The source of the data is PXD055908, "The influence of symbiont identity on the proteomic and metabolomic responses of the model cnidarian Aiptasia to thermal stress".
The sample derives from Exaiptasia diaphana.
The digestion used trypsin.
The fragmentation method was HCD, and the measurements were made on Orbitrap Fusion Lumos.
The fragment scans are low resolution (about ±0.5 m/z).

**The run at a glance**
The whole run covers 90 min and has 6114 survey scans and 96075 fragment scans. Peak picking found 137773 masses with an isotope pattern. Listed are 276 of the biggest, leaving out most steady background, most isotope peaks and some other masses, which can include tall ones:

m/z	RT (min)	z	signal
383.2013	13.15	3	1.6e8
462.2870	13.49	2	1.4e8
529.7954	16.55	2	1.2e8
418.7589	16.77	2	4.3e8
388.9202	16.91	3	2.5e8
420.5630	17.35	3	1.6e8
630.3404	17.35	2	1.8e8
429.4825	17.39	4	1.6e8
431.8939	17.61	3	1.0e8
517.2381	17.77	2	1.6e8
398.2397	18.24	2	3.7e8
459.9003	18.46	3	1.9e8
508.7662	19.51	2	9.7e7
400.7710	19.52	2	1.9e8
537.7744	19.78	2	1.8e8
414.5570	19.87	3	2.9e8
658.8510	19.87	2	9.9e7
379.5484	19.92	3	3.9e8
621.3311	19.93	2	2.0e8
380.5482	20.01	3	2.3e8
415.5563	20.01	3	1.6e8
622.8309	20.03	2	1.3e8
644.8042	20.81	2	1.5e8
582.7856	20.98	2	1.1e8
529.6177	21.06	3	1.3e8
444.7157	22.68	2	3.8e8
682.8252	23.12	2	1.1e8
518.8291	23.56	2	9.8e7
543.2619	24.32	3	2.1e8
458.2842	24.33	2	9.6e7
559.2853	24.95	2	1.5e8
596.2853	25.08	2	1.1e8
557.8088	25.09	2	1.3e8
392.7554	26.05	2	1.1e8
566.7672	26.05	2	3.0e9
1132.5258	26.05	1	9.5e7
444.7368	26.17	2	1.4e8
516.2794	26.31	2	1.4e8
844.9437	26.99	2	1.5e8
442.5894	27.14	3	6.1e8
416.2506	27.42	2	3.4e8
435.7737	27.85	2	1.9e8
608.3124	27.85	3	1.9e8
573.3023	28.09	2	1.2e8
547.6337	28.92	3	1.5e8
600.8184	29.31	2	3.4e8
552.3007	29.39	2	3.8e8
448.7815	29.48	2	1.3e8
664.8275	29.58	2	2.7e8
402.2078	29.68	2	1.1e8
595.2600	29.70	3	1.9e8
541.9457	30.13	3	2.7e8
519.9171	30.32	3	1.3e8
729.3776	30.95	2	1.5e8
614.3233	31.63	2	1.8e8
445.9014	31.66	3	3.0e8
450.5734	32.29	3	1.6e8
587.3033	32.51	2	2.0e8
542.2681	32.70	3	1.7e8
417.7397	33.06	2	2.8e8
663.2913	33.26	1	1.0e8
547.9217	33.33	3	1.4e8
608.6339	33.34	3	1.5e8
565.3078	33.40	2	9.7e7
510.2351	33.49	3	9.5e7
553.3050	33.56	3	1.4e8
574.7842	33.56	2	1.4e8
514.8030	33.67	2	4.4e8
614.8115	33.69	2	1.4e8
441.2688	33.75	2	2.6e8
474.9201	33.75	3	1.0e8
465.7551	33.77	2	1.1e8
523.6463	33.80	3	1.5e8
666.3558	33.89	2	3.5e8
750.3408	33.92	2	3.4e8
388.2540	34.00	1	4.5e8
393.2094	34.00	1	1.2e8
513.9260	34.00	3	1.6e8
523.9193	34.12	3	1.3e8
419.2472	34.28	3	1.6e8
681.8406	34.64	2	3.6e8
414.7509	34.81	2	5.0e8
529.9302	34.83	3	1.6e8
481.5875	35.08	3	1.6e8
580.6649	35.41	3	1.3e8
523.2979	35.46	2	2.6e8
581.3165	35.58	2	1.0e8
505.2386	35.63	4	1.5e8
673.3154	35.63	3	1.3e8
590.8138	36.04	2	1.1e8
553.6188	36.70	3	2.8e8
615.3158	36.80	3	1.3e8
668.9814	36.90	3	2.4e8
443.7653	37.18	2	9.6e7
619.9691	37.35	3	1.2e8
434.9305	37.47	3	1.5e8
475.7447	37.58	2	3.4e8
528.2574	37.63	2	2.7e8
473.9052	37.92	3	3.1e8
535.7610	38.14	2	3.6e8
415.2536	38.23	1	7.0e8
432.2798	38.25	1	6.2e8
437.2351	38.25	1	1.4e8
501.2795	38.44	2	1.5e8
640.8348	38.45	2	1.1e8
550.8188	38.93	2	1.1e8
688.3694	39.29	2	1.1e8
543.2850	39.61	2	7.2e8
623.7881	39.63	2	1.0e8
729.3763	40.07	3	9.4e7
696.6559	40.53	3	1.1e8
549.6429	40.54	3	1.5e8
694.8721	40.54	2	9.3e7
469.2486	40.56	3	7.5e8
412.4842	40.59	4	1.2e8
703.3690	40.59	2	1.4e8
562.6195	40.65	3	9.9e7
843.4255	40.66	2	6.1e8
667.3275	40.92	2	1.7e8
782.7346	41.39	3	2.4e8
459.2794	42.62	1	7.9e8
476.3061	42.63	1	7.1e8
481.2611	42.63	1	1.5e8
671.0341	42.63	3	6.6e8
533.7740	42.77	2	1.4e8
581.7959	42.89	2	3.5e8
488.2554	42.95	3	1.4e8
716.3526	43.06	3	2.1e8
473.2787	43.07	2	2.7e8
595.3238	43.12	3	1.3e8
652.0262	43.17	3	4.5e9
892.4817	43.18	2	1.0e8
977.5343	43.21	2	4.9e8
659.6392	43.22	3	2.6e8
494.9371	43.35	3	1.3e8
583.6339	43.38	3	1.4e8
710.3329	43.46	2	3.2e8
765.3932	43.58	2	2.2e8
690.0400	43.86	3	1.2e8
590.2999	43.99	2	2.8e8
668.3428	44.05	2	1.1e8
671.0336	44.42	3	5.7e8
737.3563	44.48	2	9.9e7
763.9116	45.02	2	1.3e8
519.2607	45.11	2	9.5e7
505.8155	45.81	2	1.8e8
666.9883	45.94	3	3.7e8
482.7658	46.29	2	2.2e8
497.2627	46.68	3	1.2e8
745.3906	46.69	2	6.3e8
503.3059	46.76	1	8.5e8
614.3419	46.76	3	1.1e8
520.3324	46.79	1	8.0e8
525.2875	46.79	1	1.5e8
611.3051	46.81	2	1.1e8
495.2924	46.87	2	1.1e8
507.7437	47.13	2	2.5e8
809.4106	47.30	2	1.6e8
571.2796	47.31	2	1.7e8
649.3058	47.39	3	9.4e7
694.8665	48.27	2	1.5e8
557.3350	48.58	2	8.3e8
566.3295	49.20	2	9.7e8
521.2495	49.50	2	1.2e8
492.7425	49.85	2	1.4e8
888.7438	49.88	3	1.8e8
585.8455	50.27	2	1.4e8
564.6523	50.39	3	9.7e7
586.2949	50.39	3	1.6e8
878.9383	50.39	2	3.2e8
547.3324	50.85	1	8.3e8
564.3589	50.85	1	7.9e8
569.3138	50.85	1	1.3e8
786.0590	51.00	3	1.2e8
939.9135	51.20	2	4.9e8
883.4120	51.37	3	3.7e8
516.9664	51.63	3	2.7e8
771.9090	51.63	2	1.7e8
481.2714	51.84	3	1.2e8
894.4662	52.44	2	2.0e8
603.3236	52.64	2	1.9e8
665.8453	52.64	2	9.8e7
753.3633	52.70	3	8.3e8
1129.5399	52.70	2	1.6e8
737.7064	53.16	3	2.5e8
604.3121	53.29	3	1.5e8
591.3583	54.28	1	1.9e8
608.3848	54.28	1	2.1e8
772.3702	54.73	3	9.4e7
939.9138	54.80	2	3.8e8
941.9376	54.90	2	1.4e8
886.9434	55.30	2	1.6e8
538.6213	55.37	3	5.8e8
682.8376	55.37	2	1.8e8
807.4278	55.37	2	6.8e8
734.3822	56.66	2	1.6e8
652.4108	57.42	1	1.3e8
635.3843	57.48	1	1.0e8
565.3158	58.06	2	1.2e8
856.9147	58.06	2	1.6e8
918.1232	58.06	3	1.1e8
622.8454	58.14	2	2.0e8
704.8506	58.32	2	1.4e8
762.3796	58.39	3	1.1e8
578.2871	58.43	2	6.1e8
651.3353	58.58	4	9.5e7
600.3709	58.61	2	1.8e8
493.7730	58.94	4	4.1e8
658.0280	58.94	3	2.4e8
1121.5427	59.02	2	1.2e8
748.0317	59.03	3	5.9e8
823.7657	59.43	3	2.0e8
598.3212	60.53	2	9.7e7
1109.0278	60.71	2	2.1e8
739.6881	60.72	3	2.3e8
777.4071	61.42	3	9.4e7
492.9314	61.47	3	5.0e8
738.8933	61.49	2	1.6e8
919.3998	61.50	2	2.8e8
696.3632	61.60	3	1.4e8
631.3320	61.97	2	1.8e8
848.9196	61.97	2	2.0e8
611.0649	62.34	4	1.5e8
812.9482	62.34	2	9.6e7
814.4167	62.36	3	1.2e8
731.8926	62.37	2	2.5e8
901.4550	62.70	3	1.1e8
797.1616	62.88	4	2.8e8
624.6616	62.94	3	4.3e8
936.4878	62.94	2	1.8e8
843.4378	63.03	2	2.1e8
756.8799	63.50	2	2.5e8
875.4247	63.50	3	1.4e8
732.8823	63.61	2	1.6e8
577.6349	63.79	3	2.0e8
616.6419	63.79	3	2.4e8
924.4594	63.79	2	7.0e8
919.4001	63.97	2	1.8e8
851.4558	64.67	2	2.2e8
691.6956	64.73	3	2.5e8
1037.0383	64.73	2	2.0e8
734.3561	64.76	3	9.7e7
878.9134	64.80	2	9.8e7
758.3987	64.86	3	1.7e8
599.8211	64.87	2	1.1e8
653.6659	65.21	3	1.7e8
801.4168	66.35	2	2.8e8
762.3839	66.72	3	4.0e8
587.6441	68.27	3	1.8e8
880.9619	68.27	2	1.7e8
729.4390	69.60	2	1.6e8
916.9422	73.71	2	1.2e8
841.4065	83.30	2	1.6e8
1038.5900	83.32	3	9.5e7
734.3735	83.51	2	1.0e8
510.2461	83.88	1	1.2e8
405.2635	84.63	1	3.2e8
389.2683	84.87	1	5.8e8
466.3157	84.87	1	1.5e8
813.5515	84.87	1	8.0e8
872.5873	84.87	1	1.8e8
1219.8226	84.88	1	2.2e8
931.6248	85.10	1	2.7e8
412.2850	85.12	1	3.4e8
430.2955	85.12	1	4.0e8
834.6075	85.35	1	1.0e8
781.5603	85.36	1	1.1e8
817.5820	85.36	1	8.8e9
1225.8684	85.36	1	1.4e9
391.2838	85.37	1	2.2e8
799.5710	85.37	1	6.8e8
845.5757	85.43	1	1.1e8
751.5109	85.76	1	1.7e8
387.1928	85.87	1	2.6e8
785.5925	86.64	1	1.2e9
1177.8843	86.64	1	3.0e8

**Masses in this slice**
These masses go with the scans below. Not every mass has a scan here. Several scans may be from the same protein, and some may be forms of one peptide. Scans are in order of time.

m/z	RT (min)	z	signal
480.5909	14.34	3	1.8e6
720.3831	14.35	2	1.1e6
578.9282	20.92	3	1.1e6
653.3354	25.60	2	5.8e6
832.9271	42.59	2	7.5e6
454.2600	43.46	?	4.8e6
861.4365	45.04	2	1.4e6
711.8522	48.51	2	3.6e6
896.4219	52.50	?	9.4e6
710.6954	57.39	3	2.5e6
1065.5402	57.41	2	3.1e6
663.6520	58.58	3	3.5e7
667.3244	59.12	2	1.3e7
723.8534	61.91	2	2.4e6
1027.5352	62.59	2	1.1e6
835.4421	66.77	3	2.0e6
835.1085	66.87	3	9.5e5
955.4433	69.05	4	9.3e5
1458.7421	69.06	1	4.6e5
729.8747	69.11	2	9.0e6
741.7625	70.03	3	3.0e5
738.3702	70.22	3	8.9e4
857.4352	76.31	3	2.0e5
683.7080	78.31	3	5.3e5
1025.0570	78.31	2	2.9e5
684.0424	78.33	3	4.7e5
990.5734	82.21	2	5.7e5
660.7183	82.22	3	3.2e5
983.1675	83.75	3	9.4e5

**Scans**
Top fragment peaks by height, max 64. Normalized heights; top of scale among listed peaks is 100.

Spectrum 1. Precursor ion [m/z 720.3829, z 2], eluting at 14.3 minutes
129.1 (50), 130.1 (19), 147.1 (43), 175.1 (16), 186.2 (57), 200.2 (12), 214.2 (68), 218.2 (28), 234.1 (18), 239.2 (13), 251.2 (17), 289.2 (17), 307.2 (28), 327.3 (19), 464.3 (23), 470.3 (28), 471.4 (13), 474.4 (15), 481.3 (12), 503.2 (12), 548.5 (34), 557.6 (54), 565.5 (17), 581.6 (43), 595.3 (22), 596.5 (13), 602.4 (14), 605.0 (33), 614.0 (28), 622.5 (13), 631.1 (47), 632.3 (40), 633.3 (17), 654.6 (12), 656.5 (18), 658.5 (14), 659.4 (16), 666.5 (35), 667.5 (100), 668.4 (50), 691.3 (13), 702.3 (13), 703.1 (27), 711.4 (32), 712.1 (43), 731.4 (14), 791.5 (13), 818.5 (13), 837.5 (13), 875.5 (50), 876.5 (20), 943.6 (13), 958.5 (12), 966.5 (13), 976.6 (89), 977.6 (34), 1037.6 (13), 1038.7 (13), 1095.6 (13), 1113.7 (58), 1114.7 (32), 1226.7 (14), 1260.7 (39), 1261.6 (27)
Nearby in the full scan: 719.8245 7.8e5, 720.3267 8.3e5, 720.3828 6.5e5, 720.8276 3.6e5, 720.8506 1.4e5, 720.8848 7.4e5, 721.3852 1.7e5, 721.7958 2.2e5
Marked peaks: y11 976.6 | b2 214.2 | y12 1113.7 | a2 186.2 | y12²⁺ 557.6 | y10 875.5 | y1-H2O 129.1 | y1 147.1 | y11+i 977.6 | prec-H2O²⁺ 711.4 | y12+i 1114.7 | y13²⁺ 614.0 | y2 218.2 | b4 464.3 | y10+i 876.5 | b3 327.3 | y3 289.2 | b5 565.5 | y5 474.4 | y8 731.4 | y13 1226.7 | y9 818.5 | b10 966.5 | b7-H2O 691.3 | b8-NH3 791.5 | b6 622.5 | y12-H2O 1095.6 | y14-H2O²⁺ 654.6 | y2-H2O 200.2 | y11-H2O 958.5
First choice: NVIHTGSVGTGQAAK, 99%
Source protein: 3-hydroxyisobutyrate dehydrogenase (A0A913YAJ3)

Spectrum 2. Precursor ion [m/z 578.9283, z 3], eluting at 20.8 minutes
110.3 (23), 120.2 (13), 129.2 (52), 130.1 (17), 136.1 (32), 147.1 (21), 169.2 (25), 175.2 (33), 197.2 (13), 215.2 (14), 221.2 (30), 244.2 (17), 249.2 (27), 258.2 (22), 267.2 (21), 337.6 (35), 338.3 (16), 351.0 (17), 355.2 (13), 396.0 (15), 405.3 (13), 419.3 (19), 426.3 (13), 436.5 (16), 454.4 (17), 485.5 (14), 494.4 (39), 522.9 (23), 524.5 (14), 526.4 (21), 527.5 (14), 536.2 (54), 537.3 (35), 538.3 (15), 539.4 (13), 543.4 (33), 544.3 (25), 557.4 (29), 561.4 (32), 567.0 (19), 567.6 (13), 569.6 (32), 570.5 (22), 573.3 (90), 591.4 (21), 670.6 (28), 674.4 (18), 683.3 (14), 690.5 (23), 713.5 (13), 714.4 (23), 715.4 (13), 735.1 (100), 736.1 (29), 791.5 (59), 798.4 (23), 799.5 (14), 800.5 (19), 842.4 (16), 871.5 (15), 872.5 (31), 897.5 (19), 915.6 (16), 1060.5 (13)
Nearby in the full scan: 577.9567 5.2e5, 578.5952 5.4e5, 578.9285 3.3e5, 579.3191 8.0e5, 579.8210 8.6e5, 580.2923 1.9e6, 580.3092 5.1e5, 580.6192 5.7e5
Marked peaks: y1-H2O 129.2 | b6²⁺ 337.6 | imm. Y 136.1 | b2-H2O 249.2 | y7 798.4 | b2 267.2 | y1 147.1 | b9²⁺ 526.4 | y8 897.5 | b7²⁺ 419.3 | b6 674.4 | y7+i 799.5 | y6 683.3 | imm. F 120.2 | y9 1060.5
First choice: HEAAQHYVDAGTC(cam)FK at M+1, 99%
Source protein: Alpha-soluble NSF attachment protein (A0A913Y4U7)

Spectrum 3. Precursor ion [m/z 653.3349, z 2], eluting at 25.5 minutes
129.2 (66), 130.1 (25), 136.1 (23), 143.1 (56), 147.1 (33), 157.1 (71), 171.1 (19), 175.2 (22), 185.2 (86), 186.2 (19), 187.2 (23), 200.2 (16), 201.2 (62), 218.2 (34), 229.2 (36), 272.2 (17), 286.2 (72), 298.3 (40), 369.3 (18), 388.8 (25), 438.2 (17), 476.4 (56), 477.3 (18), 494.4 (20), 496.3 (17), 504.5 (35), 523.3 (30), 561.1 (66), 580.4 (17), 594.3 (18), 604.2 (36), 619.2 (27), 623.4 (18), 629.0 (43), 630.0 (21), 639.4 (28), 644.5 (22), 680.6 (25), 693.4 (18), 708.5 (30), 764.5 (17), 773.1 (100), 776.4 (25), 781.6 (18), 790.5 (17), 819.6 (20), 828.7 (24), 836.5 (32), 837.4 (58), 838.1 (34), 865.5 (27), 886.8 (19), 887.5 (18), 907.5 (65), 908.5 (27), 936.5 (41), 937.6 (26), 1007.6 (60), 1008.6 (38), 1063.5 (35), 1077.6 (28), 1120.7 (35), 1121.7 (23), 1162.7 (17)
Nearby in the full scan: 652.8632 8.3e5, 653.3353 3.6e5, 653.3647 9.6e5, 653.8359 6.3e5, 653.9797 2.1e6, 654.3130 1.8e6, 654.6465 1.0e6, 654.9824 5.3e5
Marked peaks: b3 286.2 | y1-H2O 129.2 | y9 907.5 | a2 201.2 | b2 229.2 | y1 147.1 | y8 836.5 | y5 523.3 | y7 708.5 | y11 1077.6 | y9+i 908.5 | prec-H2O²⁺ 644.5 | y6 594.3 | b6-H2O 580.4
First choice: DLGLAQNASTSTK, 99%
Source protein: 3-hydroxyisobutyrate dehydrogenase (A0A913YAJ3)

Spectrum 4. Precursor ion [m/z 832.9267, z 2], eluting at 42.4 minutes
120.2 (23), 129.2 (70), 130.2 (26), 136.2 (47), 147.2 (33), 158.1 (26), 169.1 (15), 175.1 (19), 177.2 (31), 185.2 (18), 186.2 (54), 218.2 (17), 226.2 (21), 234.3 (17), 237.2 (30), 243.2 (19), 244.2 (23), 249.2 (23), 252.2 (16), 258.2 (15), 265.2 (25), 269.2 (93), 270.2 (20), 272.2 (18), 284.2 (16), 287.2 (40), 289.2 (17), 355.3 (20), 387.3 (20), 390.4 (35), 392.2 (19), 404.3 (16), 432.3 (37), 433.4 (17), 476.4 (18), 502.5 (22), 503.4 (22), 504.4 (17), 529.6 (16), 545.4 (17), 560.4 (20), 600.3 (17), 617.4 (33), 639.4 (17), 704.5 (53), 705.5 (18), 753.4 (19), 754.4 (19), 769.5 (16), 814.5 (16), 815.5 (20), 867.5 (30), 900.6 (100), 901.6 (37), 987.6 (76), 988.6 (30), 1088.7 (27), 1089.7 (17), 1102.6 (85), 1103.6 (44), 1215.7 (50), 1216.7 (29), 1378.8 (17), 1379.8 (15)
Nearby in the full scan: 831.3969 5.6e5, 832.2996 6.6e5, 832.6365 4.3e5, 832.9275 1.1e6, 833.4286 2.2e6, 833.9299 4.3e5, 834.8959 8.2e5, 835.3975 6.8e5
Marked peaks: y10 900.6 | b3-H2O 269.2 | y12 1102.6 | y11 987.6 | y1-H2O 129.2 | b2 186.2 | y8 704.5 | y13 1215.7 | imm. Y 136.2 | y12+i 1103.6 | b3 287.2 | y10+i 901.6 | b4-H2O 432.3 | y4 390.4 | y7 617.4 | y1 147.2 | y11+i 988.6 | y13+i 1216.7 | a2 158.1 | y5 503.4 | y6 560.4 | y8+i 705.5 | y14 1378.8 | y2 218.2 | y3 289.2 | b5-H2O 545.4 | b2-NH3 169.1 | y14+i 1379.8
First choice: NATYLDSPVSGGITAAK, 99%
Source protein: 3-hydroxyisobutyrate dehydrogenase (A0A913YAJ3)

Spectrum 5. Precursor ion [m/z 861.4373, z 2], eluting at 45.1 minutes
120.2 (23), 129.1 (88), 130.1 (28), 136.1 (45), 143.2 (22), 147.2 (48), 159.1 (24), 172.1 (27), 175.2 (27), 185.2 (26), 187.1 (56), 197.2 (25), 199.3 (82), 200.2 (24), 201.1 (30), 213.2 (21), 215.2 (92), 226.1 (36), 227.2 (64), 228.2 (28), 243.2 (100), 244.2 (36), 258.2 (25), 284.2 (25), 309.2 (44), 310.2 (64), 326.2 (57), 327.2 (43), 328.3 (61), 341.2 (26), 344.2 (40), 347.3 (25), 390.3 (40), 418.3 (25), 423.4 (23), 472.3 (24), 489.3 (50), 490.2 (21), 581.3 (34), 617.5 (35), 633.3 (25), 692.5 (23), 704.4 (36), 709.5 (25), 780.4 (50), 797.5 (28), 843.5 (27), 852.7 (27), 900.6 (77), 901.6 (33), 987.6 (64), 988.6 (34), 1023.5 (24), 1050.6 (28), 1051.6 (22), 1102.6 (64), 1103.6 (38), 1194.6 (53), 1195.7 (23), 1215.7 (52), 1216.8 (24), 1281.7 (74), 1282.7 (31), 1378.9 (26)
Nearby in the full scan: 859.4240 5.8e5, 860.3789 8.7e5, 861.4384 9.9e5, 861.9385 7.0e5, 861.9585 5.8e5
Compared with scan 4, this peptide measures about 57.02 Da heavier. Shared peaks include that scan's y4, y7, y8, y10, y11, y12, y13 and y14. Moved by the same mass: scan 4's b2 to 243.2, b3 to 344.2.
Marked peaks: b2 243.2 | a2 215.2 | y1-H2O 129.1 | y10 900.6 | y12 1102.6 | y11 987.6 | b3-H2O 326.2 | y13 1215.7 | b4-H2O 489.3 | y1 147.2 | imm. Y 136.1 | y4 390.3 | b3 344.2 | y12+i 1103.6 | y8 704.4 | b2-NH3 226.1 | y7 617.5 | y11+i 988.6 | y10+i 901.6 | y2-NH3 201.1 | b1 172.1 | prec-H2O²⁺ 852.7 | y14 1378.9 | y13+i 1216.8
First choice: (cam)-NATYLDSPVSGGITAAK, 85%
Source protein: 3-hydroxyisobutyrate dehydrogenase (A0A913YAJ3)

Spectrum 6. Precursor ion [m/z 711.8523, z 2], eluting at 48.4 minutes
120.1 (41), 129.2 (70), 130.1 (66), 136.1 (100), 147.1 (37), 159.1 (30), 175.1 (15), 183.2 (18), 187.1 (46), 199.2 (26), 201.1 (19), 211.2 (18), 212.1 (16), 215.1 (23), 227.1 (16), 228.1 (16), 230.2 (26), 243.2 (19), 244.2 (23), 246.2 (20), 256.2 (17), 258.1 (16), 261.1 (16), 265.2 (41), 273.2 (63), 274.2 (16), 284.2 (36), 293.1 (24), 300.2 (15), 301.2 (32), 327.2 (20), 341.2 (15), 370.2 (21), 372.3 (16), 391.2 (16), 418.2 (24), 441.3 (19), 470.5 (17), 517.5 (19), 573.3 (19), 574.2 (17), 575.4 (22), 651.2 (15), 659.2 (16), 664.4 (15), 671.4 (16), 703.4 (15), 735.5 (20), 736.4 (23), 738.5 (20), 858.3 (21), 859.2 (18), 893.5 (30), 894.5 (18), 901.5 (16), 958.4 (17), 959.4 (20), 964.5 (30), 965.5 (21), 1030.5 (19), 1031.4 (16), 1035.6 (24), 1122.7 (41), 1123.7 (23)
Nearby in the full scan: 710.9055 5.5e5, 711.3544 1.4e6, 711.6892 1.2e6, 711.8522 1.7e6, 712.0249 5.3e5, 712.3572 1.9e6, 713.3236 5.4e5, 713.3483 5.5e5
Marked peaks: y1-H2O 129.2 | a2 273.2 | imm. F 120.1 | y12 1122.7 | y1 147.1 | b2-NH3 284.2 | b2 301.2 | imm. W 159.1 | y9 893.5 | y10 964.5 | y4 418.2 | y11 1035.6 | y12+i 1123.7 | b3-H2O 370.2 | y10+i 965.5 | y7 735.5 | y5 517.5 | y2-NH3 201.1 | b4-H2O 441.3 | y9+i 894.5 | b7-NH3 671.4 | y6 664.4
First choice: NWSAAGTAFVEAAK, 99%
Source protein: Alpha-soluble NSF attachment protein (A0A913Y4U7)

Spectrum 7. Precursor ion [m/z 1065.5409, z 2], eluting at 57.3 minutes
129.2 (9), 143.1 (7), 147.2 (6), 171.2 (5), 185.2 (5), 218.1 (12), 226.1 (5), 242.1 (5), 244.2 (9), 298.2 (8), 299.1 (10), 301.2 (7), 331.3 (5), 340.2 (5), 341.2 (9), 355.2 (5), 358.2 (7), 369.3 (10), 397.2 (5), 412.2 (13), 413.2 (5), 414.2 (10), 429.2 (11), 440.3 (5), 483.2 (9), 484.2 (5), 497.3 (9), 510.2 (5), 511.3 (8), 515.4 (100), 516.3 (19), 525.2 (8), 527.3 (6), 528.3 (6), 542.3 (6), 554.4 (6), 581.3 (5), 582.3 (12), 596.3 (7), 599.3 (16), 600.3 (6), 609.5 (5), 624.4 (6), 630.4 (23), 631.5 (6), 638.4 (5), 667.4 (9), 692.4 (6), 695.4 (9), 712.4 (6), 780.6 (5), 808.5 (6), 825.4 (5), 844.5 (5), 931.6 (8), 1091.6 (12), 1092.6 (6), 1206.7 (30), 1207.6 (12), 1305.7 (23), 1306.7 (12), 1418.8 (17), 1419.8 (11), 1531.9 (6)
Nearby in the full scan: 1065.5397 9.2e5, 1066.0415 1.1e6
Marked peaks: y5 515.4 | y11 1206.7 | y12 1305.7 | y6 630.4 | y5+i 516.3 | y13 1418.8 | b6 599.3 | y10 1091.6 | b6-NH3 582.3 | y11+i 1207.6 | y2 218.1 | y12+i 1306.7 | y13+i 1419.8 | b3 299.1 | b4 414.2 | b7-NH3 695.4 | y1-H2O 129.2 | y5-H2O 497.3 | b5-NH3 511.3 | y9 931.6 | a2 143.1 | b7 712.4 | b5 528.3 | y1 147.2 | y14 1531.9 | b8-NH3 808.5 | y10+i 1092.6 | y6+i 631.5 | b6+i 600.3 | b4-NH3 397.2 | b2 171.2 | y8 844.5 | b6-H2O 581.3 | b5-H2O 510.2 | b8 825.4 | y3 331.3
First choice: AVQDNALLVDC(cam)STIDPSIAK, 99%
Source protein: 3-hydroxyisobutyrate dehydrogenase (A0A913YAJ3)

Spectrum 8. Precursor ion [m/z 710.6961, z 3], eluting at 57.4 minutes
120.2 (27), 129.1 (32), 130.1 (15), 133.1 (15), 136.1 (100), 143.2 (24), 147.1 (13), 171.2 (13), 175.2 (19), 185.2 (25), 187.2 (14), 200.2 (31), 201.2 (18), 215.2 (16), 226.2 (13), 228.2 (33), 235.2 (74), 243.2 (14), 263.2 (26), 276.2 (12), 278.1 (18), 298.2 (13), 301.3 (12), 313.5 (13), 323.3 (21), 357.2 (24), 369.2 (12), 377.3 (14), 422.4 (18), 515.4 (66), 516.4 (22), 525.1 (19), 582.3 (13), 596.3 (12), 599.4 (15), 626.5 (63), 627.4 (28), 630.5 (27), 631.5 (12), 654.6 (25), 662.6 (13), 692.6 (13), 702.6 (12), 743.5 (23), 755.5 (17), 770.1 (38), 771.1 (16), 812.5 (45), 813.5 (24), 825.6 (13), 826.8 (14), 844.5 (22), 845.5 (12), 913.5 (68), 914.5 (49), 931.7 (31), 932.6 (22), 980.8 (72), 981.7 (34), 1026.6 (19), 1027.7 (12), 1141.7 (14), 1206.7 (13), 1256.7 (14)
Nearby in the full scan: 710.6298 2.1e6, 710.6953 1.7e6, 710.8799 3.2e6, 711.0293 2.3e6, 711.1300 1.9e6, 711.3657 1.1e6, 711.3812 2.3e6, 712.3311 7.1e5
The same neutral mass as scan 7, at another charge and at about the same time. The peaks in common include scan 7's b6, b8, y1, y5, y6, y8, y9 and y11.
Marked peaks: y18²⁺ 980.8 | y5 515.4 | y1-H2O 129.1 | y9 931.7 | y2-H2O 200.2 | y6 630.5 | a2 143.2 | y7 743.5 | y5+i 516.4 | y9+i 932.6 | y8 844.5 | b6 599.4 | b2 171.2 | y1 147.1 | b8 825.6 | y11 1206.7 | b6-NH3 582.3 | y6+i 631.5 | y8+i 845.5
First choice: AVQDNALLVDC(cam)STIDPSIAK, 99%
Source protein: 3-hydroxyisobutyrate dehydrogenase (A0A913YAJ3)

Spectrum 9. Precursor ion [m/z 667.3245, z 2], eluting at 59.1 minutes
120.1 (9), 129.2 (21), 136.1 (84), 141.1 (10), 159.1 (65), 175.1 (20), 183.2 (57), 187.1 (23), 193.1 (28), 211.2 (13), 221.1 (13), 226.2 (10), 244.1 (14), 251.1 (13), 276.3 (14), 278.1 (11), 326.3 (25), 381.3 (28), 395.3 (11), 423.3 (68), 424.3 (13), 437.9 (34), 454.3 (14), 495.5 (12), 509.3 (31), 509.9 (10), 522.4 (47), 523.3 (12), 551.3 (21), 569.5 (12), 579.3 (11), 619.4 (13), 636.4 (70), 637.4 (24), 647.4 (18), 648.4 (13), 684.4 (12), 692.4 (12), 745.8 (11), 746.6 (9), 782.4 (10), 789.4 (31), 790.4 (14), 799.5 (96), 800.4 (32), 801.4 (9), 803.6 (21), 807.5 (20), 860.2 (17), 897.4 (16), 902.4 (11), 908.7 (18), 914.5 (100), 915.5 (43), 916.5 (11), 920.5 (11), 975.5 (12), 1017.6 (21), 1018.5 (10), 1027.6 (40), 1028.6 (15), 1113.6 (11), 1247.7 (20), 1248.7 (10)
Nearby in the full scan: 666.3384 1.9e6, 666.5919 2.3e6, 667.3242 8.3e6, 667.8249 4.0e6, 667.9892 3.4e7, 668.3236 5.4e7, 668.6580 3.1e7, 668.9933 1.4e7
Marked peaks: y7 799.5 | imm. Y 136.1 | y7+i 800.4 | a2 193.1 | y1-H2O 129.2 | y2-H2O 276.3 | b2 221.1 | y6 684.4 | y10 1113.6 | y7-NH3 782.4 | imm. F 120.1
First choice: GYSNLDFGSVFK, 90%
Source protein: 3-hydroxyisobutyrate dehydrogenase (A0A913YAJ3)

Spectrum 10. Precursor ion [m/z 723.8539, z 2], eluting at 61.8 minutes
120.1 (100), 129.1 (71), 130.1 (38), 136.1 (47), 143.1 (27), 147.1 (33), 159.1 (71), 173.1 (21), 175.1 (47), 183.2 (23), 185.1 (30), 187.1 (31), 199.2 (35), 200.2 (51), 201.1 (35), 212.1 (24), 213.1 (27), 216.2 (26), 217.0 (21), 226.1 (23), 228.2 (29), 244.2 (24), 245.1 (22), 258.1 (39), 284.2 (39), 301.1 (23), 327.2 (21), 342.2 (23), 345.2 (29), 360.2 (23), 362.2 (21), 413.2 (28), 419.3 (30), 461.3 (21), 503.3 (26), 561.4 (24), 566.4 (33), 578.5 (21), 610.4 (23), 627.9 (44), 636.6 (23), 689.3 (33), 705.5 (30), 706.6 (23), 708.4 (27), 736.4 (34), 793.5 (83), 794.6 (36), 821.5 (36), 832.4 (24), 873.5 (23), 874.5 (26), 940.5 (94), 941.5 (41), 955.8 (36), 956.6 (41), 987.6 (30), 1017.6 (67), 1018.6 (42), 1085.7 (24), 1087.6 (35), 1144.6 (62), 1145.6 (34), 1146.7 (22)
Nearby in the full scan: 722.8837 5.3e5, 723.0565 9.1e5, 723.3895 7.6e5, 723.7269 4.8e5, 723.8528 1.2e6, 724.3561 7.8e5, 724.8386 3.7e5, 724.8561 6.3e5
Marked peaks: imm. F 120.1 | y10 940.5 | y9 793.5 | y1-H2O 129.1 | y12 1144.6 | b2 175.1 | y10+i 941.5 | y9+i 794.6 | y11 1087.6 | y12+i 1145.6 | y8 736.4 | y6 566.4 | y1 or a2 147.1 | y5 419.3 | y4-NH3 345.2 | y2-H2O 216.2 | b11 1085.7 | b4 360.2 | b4-H2O 342.2 | y4 362.2
First choice: SSQGFFGGLFGGASK, 99%
Source protein: Alpha-soluble NSF attachment protein (A0A913Y4U7)

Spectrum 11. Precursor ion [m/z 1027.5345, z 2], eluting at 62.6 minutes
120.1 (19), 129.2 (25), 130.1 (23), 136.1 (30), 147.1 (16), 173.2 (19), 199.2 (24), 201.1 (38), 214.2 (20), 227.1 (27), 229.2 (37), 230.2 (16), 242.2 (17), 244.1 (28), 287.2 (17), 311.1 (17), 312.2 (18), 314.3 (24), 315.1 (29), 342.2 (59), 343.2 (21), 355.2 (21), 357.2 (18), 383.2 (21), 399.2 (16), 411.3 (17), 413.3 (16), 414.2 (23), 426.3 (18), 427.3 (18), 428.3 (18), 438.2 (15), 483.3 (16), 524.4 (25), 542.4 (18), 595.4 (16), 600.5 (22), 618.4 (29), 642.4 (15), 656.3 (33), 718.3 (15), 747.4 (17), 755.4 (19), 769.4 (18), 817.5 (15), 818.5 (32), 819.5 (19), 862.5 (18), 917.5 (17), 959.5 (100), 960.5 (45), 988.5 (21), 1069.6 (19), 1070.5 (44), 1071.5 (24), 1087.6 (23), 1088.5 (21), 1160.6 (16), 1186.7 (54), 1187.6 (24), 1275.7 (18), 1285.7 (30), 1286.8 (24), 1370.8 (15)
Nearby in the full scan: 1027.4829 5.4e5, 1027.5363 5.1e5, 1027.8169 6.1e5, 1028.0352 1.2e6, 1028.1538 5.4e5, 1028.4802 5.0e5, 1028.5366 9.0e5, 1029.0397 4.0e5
Marked peaks: y9 959.5 | b3 342.2 | y11 1186.7 | y9+i 960.5 | y10-NH3 1070.5 | a2 201.1 | b2 229.2 | y12 1285.7 | y6 618.4 | y1-H2O 129.2 | a3 or y3-NH3 314.3 | y10-NH3+i 1071.5 | y11+i 1187.6 | y12+i 1286.8 | y10 1087.6 | y8 862.5 | a5 542.4 | a4 427.3 | b7 769.4 | y7 747.4 | y1 147.1
First choice: IDLIDQAVVQPDEAESLAK, 99%
Source protein: Ras-related protein Rab-23 (A0A913X2M4)

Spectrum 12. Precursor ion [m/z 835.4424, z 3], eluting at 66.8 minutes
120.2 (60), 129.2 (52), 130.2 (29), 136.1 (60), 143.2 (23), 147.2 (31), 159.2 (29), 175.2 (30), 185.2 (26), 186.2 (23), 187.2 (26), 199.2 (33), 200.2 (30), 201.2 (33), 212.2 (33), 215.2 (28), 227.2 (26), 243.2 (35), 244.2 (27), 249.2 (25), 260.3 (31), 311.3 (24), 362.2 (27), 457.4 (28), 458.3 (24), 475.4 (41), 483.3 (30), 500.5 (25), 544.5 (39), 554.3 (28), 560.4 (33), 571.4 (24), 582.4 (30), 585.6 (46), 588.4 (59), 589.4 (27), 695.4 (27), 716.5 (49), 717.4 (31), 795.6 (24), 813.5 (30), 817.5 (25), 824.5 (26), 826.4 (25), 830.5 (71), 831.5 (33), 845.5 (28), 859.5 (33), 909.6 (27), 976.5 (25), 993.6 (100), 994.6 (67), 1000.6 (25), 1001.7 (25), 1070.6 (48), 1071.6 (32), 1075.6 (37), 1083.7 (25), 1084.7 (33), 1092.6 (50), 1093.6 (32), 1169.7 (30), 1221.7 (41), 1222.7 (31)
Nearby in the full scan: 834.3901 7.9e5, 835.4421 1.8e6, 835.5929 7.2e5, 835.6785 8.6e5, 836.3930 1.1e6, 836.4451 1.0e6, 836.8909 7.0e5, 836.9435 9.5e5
Marked peaks: y9 993.6 | y8 830.5 | y9+i 994.6 | imm. Y 136.1 | b5 588.4 | y1-H2O 129.2 | y10 1092.6 | y7 716.5 | b10 1070.6 | b11²⁺ 585.6 | y11 1221.7 | b4 475.4 | y5 544.5 | a2 199.2 | b8 859.5 | y8+i 831.5 | b10+i 1071.6 | y10+i 1093.6 | y2 260.3 | y11+i 1222.7 | y1 147.2 | b11 1169.7 | y8-NH3 813.5 | b4-H2O 457.4 | b5+i 589.4 | b2 227.2 | y3²⁺ 187.2 | y9-NH3 976.5
First choice: IITM(ox)LPSSPNVLEVYNGDNGILK at M+1, 99%
Source protein: 3-hydroxyisobutyrate dehydrogenase (A0A913YAJ3)

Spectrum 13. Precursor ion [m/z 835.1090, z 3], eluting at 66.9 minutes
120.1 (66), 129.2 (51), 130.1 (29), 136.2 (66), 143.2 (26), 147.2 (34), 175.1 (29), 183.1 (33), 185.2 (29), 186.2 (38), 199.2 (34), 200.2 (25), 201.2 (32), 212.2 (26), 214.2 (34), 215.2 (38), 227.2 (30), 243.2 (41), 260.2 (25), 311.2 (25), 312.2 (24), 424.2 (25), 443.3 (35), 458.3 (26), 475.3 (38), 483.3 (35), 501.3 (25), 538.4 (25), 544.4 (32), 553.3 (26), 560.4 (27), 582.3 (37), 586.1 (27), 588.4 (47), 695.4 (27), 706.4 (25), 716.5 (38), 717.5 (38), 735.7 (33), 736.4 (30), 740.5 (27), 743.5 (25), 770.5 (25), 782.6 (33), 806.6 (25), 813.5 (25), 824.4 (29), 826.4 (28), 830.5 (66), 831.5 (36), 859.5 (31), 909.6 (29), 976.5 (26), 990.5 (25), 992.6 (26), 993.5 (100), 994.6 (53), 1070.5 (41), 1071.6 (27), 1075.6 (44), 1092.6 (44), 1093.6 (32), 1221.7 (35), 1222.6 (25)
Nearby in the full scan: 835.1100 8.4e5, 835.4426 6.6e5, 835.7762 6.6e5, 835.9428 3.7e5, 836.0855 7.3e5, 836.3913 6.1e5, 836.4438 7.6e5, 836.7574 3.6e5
Marked peaks: y9 993.5 | y8 830.5 | imm. Y 136.2 | y9+i 994.6 | y1-H2O 129.2 | b5 588.4 | y10 1092.6 | b10 1070.5 | y7 716.5 | b4 475.3 | y8+i 831.5 | y11 1221.7 | a2 199.2 | y1 147.2 | y5 544.4 | y10+i 1093.6 | b8 859.5 | b2 227.2 | a5 560.4 | b10+i 1071.6 | y9-NH3 976.5 | y2 260.2 | y11+i 1222.6 | b13²⁺ 706.4 | y8-NH3 813.5
First choice: IITM(ox)LPSSPNVLEVYNGDNGILK, 99%
Source protein: 3-hydroxyisobutyrate dehydrogenase (A0A913YAJ3)

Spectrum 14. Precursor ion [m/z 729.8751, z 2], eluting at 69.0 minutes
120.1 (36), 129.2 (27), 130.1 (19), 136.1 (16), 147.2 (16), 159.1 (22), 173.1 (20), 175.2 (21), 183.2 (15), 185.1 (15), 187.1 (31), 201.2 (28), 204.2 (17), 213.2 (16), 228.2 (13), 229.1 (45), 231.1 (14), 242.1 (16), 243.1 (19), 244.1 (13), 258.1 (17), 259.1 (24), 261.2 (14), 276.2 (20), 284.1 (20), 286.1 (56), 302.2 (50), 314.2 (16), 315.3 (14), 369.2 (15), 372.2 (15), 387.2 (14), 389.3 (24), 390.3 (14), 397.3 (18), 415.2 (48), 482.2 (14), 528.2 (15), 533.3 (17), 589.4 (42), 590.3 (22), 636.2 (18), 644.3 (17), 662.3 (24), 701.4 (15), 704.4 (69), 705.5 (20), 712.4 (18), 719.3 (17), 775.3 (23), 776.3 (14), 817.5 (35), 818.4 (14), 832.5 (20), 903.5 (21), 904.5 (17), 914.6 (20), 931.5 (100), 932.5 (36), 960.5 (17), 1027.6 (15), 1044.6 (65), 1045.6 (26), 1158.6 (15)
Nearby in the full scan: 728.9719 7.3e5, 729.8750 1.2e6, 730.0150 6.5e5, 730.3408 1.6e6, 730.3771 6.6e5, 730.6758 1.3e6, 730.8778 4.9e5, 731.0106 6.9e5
Marked peaks: y8 931.5 | y6 704.4 | y9 1044.6 | b3 286.1 | b4 415.2 | b2 229.1 | y5 589.4 | y8+i 932.5 | y7 817.5 | a2 201.2 | y9+i 1045.6 | y3 389.3 | y2-NH3 259.1 | y1 175.2 | y6+i 705.5 | y2 276.2 | b4-H2O 397.3 | a3 258.1 | b5 528.2 | y9-NH3 1027.6 | a4 387.2 | y7+i 818.4
First choice: (ac)-ADGELNIDSIITR, 99%
Source protein: Serine/threonine-protein phosphatase (A0A913XJA3)

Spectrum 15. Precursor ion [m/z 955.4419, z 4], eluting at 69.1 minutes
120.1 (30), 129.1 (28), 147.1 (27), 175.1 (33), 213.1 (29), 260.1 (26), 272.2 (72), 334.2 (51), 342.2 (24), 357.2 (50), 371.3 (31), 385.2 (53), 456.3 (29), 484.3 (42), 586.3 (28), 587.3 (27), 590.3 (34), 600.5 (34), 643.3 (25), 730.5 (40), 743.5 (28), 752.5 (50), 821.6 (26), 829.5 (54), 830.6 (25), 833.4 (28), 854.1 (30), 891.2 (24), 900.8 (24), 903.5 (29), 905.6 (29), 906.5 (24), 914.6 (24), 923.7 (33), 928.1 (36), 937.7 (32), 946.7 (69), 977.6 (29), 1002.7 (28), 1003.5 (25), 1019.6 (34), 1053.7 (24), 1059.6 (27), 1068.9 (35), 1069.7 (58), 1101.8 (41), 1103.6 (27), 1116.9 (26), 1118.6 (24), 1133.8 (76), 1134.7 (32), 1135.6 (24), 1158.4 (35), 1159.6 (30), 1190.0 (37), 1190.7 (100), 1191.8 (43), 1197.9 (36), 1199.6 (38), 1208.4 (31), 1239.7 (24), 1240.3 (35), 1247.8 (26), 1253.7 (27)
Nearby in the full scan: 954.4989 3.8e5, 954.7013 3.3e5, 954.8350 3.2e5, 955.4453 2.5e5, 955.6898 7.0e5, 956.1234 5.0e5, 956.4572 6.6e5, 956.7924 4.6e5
Marked peaks: y16²⁺ 946.7 | b7 829.5 | y13²⁺ 752.5 | b6 730.5 | b11 1199.6 | b20²⁺ 1158.4 | y5 590.3 | b11²⁺ 600.5 | y1 175.1 | y7 833.4 | y18²⁺ 1059.6 | y21²⁺ 1253.7 | y19²⁺ 1116.9 | b7+i 830.6
First choice: IM(ox)RPTDVPDTGLLC(cam)DLLWSDPDKDTNGWGENDR at M+1, 95%
Source protein: Serine/threonine-protein phosphatase (A0A913XJA3)

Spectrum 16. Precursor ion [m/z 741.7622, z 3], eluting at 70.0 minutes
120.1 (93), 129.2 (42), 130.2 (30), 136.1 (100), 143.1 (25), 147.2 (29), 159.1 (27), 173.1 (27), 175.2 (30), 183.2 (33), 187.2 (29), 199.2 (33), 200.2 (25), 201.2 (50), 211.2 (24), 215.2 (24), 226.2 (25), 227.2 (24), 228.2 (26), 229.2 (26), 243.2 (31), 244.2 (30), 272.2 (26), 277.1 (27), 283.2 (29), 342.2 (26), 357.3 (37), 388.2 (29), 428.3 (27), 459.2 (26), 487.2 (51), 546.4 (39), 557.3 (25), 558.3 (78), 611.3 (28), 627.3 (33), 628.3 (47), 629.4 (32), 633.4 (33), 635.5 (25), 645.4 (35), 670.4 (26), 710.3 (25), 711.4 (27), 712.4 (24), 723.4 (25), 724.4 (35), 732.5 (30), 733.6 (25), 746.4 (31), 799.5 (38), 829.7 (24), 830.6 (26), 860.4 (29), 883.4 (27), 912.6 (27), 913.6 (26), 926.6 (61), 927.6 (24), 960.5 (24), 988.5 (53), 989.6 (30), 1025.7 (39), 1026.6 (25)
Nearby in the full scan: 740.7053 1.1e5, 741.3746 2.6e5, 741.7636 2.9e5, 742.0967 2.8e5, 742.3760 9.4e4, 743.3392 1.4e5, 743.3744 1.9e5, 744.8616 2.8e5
Marked peaks: imm. F 120.1 | b8 988.5 | y1-H2O 129.2 | y9 1025.7 | y7 799.5 | y3 357.3 | b5 633.4 | b6 746.4 | b8+i 989.6 | b3²⁺ 187.2 | y1 147.2 | b7 860.4 | y8 912.6 | y4 428.3 | y6 670.4 | y5 557.3 | y9+i 1026.6 | b2-H2O 226.2 | a8 960.5
First choice: SREIFLNQPILLELEAPLK, 99%
Source protein: Serine/threonine-protein phosphatase (A0A913XJA3)

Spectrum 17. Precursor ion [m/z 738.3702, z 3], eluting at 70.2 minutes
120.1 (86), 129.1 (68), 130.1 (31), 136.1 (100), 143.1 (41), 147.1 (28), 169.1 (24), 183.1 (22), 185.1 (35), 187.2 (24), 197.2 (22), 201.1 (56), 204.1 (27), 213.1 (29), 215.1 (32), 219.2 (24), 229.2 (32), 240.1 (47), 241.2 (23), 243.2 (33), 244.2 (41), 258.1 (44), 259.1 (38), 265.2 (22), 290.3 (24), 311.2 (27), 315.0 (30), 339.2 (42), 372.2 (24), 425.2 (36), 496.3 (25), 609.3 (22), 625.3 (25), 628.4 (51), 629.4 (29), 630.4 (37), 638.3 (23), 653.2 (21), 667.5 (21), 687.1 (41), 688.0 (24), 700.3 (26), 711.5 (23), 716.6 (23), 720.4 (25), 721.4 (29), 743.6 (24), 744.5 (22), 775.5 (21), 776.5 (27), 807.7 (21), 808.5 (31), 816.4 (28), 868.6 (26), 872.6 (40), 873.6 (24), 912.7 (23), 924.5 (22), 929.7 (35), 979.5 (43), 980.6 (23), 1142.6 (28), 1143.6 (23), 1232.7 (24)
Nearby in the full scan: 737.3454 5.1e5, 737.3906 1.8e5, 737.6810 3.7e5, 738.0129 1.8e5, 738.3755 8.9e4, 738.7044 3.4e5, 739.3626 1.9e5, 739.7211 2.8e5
Marked peaks: imm. Y 136.1 | y1-H2O 129.1 | b2-H2O 240.1 | b2 258.1 | y8 979.5 | b3-H2O 339.2 | y11²⁺ or y6 687.1 | y14²⁺ 872.6 | y7 816.4 | y9 1142.6 | y1 147.1 | y2 204.1 | a6 700.3 | y12³⁺ 496.3 | y12²⁺ 743.6 | y2-NH3 187.2 | y9+i 1143.6 | y8+i 980.6 | b8-H2O 924.5
First choice: EQVLEELTEYYENKLQGK, 99%
Source protein: Cilia- and flagella-associated protein 57 (A0A913WSK6)

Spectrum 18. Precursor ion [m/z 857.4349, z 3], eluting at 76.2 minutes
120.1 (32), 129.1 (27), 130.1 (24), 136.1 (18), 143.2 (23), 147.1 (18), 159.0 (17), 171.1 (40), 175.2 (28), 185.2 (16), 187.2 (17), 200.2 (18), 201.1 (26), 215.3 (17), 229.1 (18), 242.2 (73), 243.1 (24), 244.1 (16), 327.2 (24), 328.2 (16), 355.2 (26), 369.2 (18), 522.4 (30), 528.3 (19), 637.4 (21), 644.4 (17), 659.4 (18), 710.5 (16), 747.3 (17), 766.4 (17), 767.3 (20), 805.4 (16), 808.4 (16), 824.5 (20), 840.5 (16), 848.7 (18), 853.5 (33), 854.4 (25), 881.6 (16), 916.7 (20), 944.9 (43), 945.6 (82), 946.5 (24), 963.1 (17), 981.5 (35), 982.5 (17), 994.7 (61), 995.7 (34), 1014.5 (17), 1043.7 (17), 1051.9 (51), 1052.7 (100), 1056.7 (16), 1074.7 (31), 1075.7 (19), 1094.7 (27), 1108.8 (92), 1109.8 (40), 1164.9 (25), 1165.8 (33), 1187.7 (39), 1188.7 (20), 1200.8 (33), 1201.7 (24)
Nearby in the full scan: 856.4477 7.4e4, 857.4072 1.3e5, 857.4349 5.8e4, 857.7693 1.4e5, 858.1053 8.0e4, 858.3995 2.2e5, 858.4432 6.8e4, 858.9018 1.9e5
Marked peaks: none made
First choice: unassigned

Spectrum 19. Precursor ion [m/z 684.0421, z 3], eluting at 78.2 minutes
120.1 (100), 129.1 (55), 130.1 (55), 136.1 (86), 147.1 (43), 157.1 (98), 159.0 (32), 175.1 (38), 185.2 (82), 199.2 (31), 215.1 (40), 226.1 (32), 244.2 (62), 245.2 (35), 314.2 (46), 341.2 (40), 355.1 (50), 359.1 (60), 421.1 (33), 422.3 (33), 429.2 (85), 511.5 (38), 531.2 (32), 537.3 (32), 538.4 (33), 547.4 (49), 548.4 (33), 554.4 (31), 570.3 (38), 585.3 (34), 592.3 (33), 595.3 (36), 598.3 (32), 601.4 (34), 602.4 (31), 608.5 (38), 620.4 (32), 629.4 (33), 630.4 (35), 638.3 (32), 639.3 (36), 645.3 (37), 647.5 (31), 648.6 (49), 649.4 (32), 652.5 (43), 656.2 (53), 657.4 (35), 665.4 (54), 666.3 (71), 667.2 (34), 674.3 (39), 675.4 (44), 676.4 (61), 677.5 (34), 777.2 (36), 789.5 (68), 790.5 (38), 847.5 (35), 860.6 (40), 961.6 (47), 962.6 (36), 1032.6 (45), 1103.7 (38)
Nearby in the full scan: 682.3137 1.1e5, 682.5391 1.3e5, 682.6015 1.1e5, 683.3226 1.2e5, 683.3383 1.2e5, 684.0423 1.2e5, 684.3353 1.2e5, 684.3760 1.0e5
Marked peaks: a2 157.1 | imm. Y 136.1 | b2 185.2 | y7 789.5 | y6 676.4 | y1-H2O 129.1 | y5 547.4 | y9 961.6 | b3 314.2 | y10 1032.6 | y1 147.1 | y8 860.6 | y11 1103.7 | y7+i 790.5 | y9+i 962.6 | b11²⁺ 595.3 | b7 847.5 | y6+i 677.5
First choice: AIEIYEQVAATAIESSILK at M+1, 99%
Source protein: Alpha-soluble NSF attachment protein (A0A913Y4U7)

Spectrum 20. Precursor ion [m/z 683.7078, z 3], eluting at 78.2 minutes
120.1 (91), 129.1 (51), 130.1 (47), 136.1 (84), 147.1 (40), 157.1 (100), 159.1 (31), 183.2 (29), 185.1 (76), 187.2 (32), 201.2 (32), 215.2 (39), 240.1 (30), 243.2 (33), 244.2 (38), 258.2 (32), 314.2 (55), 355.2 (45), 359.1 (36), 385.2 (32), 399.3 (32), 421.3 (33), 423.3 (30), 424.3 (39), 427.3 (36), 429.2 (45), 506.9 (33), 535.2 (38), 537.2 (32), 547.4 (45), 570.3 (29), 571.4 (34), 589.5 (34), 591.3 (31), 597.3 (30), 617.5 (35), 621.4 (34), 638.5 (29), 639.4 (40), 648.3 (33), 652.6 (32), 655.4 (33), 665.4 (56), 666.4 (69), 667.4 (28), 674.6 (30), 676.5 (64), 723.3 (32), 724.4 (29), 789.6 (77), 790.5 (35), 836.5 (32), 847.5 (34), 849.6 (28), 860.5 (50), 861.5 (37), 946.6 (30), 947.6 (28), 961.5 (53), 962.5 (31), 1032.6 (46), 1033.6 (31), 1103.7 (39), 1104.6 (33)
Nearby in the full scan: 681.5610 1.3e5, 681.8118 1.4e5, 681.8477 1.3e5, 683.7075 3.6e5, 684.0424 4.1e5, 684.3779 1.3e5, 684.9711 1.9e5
Marked peaks: a2 157.1 | imm. Y 136.1 | y7 789.6 | b2 185.1 | y13²⁺ 666.4 | y6 676.5 | b3 314.2 | y9 961.5 | y1-H2O 129.1 | y8 860.5 | y10 1032.6 | y5 547.4 | y1 147.1 | y11 1103.7 | b4 427.3 | y7+i 790.5 | b7 847.5 | y11+i 1104.6 | y9+i 962.5 | y10+i 1033.6 | b8 946.6
First choice: AIEIYEQVAATAIESSILK, 99%
Source protein: Alpha-soluble NSF attachment protein (A0A913Y4U7)

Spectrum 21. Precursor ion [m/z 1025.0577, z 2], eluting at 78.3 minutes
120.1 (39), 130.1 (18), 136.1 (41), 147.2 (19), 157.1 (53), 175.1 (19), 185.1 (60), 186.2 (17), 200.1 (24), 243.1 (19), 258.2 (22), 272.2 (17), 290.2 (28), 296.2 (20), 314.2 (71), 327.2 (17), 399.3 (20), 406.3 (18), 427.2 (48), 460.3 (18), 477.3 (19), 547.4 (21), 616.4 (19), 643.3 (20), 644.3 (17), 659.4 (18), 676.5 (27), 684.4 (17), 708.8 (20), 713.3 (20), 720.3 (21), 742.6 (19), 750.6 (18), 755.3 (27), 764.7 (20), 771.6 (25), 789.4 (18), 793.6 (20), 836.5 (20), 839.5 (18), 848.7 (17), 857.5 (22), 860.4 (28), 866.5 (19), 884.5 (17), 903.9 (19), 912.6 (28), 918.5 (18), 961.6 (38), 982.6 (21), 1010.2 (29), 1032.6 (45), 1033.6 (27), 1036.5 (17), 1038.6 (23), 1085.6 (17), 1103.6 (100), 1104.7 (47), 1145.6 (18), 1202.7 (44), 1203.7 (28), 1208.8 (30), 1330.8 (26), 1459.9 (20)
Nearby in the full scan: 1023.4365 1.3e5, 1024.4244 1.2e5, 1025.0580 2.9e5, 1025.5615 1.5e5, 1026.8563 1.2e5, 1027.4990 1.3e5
The same neutral mass as scan 20, at another charge and at about the same time. The peaks in common include that scan's y1, y5, y6, y7, y8, y9, y10 and y11.
Marked peaks: y11 1103.6 | b3 314.2 | b2 185.1 | a2 157.1 | b4 427.2 | y11+i 1104.7 | y10 1032.6 | y12 1202.7 | imm. Y 136.1 | y9 961.6 | y12+i 1203.7 | y8 860.4 | y10+i 1033.6 | y6 676.5 | y13 1330.8 | y5 547.4 | a4 399.3 | y14 1459.9 | b3-H2O 296.2 | y1 147.2 | y2-NH3 243.1 | y6-NH3 659.4 | a8 918.5 | y4 460.3 | y7 789.4 | y1-NH3 130.1 | y11-H2O 1085.6
First choice: AIEIYEQVAATAIESSILK, 99%
Source protein: Alpha-soluble NSF attachment protein (A0A913Y4U7)

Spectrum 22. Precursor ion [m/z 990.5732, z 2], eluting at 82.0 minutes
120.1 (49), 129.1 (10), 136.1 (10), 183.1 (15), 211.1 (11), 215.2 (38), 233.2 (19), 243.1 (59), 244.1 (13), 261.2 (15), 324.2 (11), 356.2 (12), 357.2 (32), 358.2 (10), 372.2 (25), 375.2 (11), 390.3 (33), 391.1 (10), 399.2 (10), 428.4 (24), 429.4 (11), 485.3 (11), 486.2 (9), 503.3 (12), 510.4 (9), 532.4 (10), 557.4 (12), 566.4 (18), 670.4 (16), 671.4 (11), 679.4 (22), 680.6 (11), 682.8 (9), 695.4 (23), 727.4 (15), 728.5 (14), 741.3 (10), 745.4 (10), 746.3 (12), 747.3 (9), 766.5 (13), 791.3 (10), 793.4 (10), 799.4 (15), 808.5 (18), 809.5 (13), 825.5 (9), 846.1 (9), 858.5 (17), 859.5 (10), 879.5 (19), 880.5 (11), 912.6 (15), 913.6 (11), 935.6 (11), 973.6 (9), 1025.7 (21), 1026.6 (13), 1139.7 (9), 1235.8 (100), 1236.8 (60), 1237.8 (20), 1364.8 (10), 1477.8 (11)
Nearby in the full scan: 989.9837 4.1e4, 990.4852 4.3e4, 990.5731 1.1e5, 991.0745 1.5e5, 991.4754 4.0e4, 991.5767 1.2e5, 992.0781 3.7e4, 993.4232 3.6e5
Compared with scan 16, the neutral mass is about 243.13 Da lighter. Shared peaks include scan 16's y3, y4, y5, y6, y7, y8 and y9. Shifted by that mass: scan 16's b5 to 390.3 (b3 here), b6 to 503.3 (b4 here), b8 to 745.4 (b6 here).
Marked peaks: y11 1235.8 | y11+i 1236.8 | b2 243.1 | imm. F 120.1 | a2 215.2 | b3 390.3 | y3 357.2 | b3-H2O 372.2 | y4 428.4 | y9 1025.7 | y6 670.4 | b6-H2O 727.4 | y7 799.4 | y8 912.6 | y9+i 1026.6 | y5 557.4 | b4 503.3 | b4-H2O 485.3 | y8+i 913.6 | y13 1477.8 | b3+i 391.1 | y3+i 358.2 | b6 745.4 | y1-H2O 129.1 | b7-NH3 825.5
First choice: EIFLNQPILLELEAPLK, 99%
Source protein: Serine/threonine-protein phosphatase (A0A913XJA3)

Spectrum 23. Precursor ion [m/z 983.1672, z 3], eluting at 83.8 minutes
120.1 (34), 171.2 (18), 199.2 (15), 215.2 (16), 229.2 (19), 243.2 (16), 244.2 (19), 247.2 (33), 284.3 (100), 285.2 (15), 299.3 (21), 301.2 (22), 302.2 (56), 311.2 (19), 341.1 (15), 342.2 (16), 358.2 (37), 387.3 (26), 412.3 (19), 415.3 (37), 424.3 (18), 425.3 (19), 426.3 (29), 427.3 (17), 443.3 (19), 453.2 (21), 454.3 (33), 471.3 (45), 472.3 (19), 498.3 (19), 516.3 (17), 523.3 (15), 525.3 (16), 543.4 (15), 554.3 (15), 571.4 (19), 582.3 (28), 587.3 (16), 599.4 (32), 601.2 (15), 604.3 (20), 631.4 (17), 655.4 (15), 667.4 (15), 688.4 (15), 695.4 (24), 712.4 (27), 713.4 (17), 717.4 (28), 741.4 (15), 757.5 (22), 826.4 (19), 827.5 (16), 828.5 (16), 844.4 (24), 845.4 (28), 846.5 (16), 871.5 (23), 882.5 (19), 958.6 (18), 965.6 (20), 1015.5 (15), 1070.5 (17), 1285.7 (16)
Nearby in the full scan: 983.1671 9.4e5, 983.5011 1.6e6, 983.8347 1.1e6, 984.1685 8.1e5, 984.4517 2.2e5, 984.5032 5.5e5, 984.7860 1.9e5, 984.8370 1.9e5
Marked peaks: b3-H2O 284.3 | b3 302.2 | y3-H2O 358.2 | b4 415.3 | imm. F 120.1 | y2 247.2 | y7 717.4 | y9 845.4 | a4 387.3 | b9-H2O 844.4 | b8-H2O 757.5 | y6 604.3 | y2-H2O 229.2 | b5-H2O 498.3 | y10 958.6 | b2-H2O 171.2 | b5 516.3 | b6 631.4 | y6-NH3 587.3 | b13 1285.7 | b7 688.4
First choice: STLITDGSSPVNLFSTAQGLIGALGGNELD, 90%
Source protein: Major vault protein (A0A913YUQ8)

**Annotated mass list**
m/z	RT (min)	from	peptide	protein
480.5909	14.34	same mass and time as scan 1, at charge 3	NVIHTGSVGTGQAAK	3-hydroxyisobutyrate dehydrogenase (A0A913YAJ3)
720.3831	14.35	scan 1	NVIHTGSVGTGQAAK	3-hydroxyisobutyrate dehydrogenase (A0A913YAJ3)
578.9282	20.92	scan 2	HEAAQHYVDAGTC(cam)FK at M+1	Alpha-soluble NSF attachment protein (A0A913Y4U7)
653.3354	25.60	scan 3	DLGLAQNASTSTK	3-hydroxyisobutyrate dehydrogenase (A0A913YAJ3)
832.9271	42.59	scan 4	NATYLDSPVSGGITAAK	3-hydroxyisobutyrate dehydrogenase (A0A913YAJ3)
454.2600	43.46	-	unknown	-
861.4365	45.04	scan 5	(cam)-NATYLDSPVSGGITAAK	3-hydroxyisobutyrate dehydrogenase (A0A913YAJ3)
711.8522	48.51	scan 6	NWSAAGTAFVEAAK	Alpha-soluble NSF attachment protein (A0A913Y4U7)
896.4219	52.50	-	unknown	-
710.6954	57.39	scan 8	AVQDNALLVDC(cam)STIDPSIAK	3-hydroxyisobutyrate dehydrogenase (A0A913YAJ3)
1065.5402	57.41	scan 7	AVQDNALLVDC(cam)STIDPSIAK	3-hydroxyisobutyrate dehydrogenase (A0A913YAJ3)
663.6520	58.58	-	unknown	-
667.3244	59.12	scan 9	GYSNLDFGSVFK	3-hydroxyisobutyrate dehydrogenase (A0A913YAJ3)
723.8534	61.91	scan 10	SSQGFFGGLFGGASK	Alpha-soluble NSF attachment protein (A0A913Y4U7)
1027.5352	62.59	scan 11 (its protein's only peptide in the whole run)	IDLIDQAVVQPDEAESLAK	Ras-related protein Rab-23 (A0A913X2M4) (rests on one peptide)
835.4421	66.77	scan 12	IITM(ox)LPSSPNVLEVYNGDNGILK at M+1	3-hydroxyisobutyrate dehydrogenase (A0A913YAJ3)
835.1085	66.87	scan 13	IITM(ox)LPSSPNVLEVYNGDNGILK	3-hydroxyisobutyrate dehydrogenase (A0A913YAJ3)
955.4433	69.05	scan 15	IM(ox)RPTDVPDTGLLC(cam)DLLWSDPDKDTNGWGENDR at M+1	Serine/threonine-protein phosphatase (A0A913XJA3)
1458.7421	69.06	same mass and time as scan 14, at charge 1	(ac)-ADGELNIDSIITR	Serine/threonine-protein phosphatase (A0A913XJA3)
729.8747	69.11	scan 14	(ac)-ADGELNIDSIITR	Serine/threonine-protein phosphatase (A0A913XJA3)
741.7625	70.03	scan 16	SREIFLNQPILLELEAPLK	Serine/threonine-protein phosphatase (A0A913XJA3)
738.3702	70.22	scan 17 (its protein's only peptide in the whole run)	EQVLEELTEYYENKLQGK	Cilia- and flagella-associated protein 57 (A0A913WSK6) (rests on one peptide)
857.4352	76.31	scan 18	unknown	-
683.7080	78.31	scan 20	AIEIYEQVAATAIESSILK	Alpha-soluble NSF attachment protein (A0A913Y4U7)
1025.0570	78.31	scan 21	AIEIYEQVAATAIESSILK	Alpha-soluble NSF attachment protein (A0A913Y4U7)
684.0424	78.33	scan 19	AIEIYEQVAATAIESSILK at M+1	Alpha-soluble NSF attachment protein (A0A913Y4U7)
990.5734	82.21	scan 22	EIFLNQPILLELEAPLK	Serine/threonine-protein phosphatase (A0A913XJA3)
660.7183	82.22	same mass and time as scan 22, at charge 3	EIFLNQPILLELEAPLK	Serine/threonine-protein phosphatase (A0A913XJA3)
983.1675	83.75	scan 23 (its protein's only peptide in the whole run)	STLITDGSSPVNLFSTAQGLIGALGGNELD	Major vault protein (A0A913YUQ8) (rests on one peptide)

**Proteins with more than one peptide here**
- Scans 1, 3, 4, 5, 7, 8, 9, 12 and 13: 6 peptides of 3-hydroxyisobutyrate dehydrogenase (A0A913YAJ3). These scans cover residues 92-134, 144-160, 188-202, 278-290 and 310-321 of its 330 residues.
- Scans 2, 6, 10, 19, 20 and 21: 4 peptides of Alpha-soluble NSF attachment protein (A0A913Y4U7). These scans cover residues 20-34, 54-67, 77-91 and 179-197 of its 292 residues.
- Scans 14, 15, 16 and 22: 4 peptides of Serine/threonine-protein phosphatase (A0A913XJA3). These scans cover residues 2-14, 40-58 and 187-219 of its 330 residues.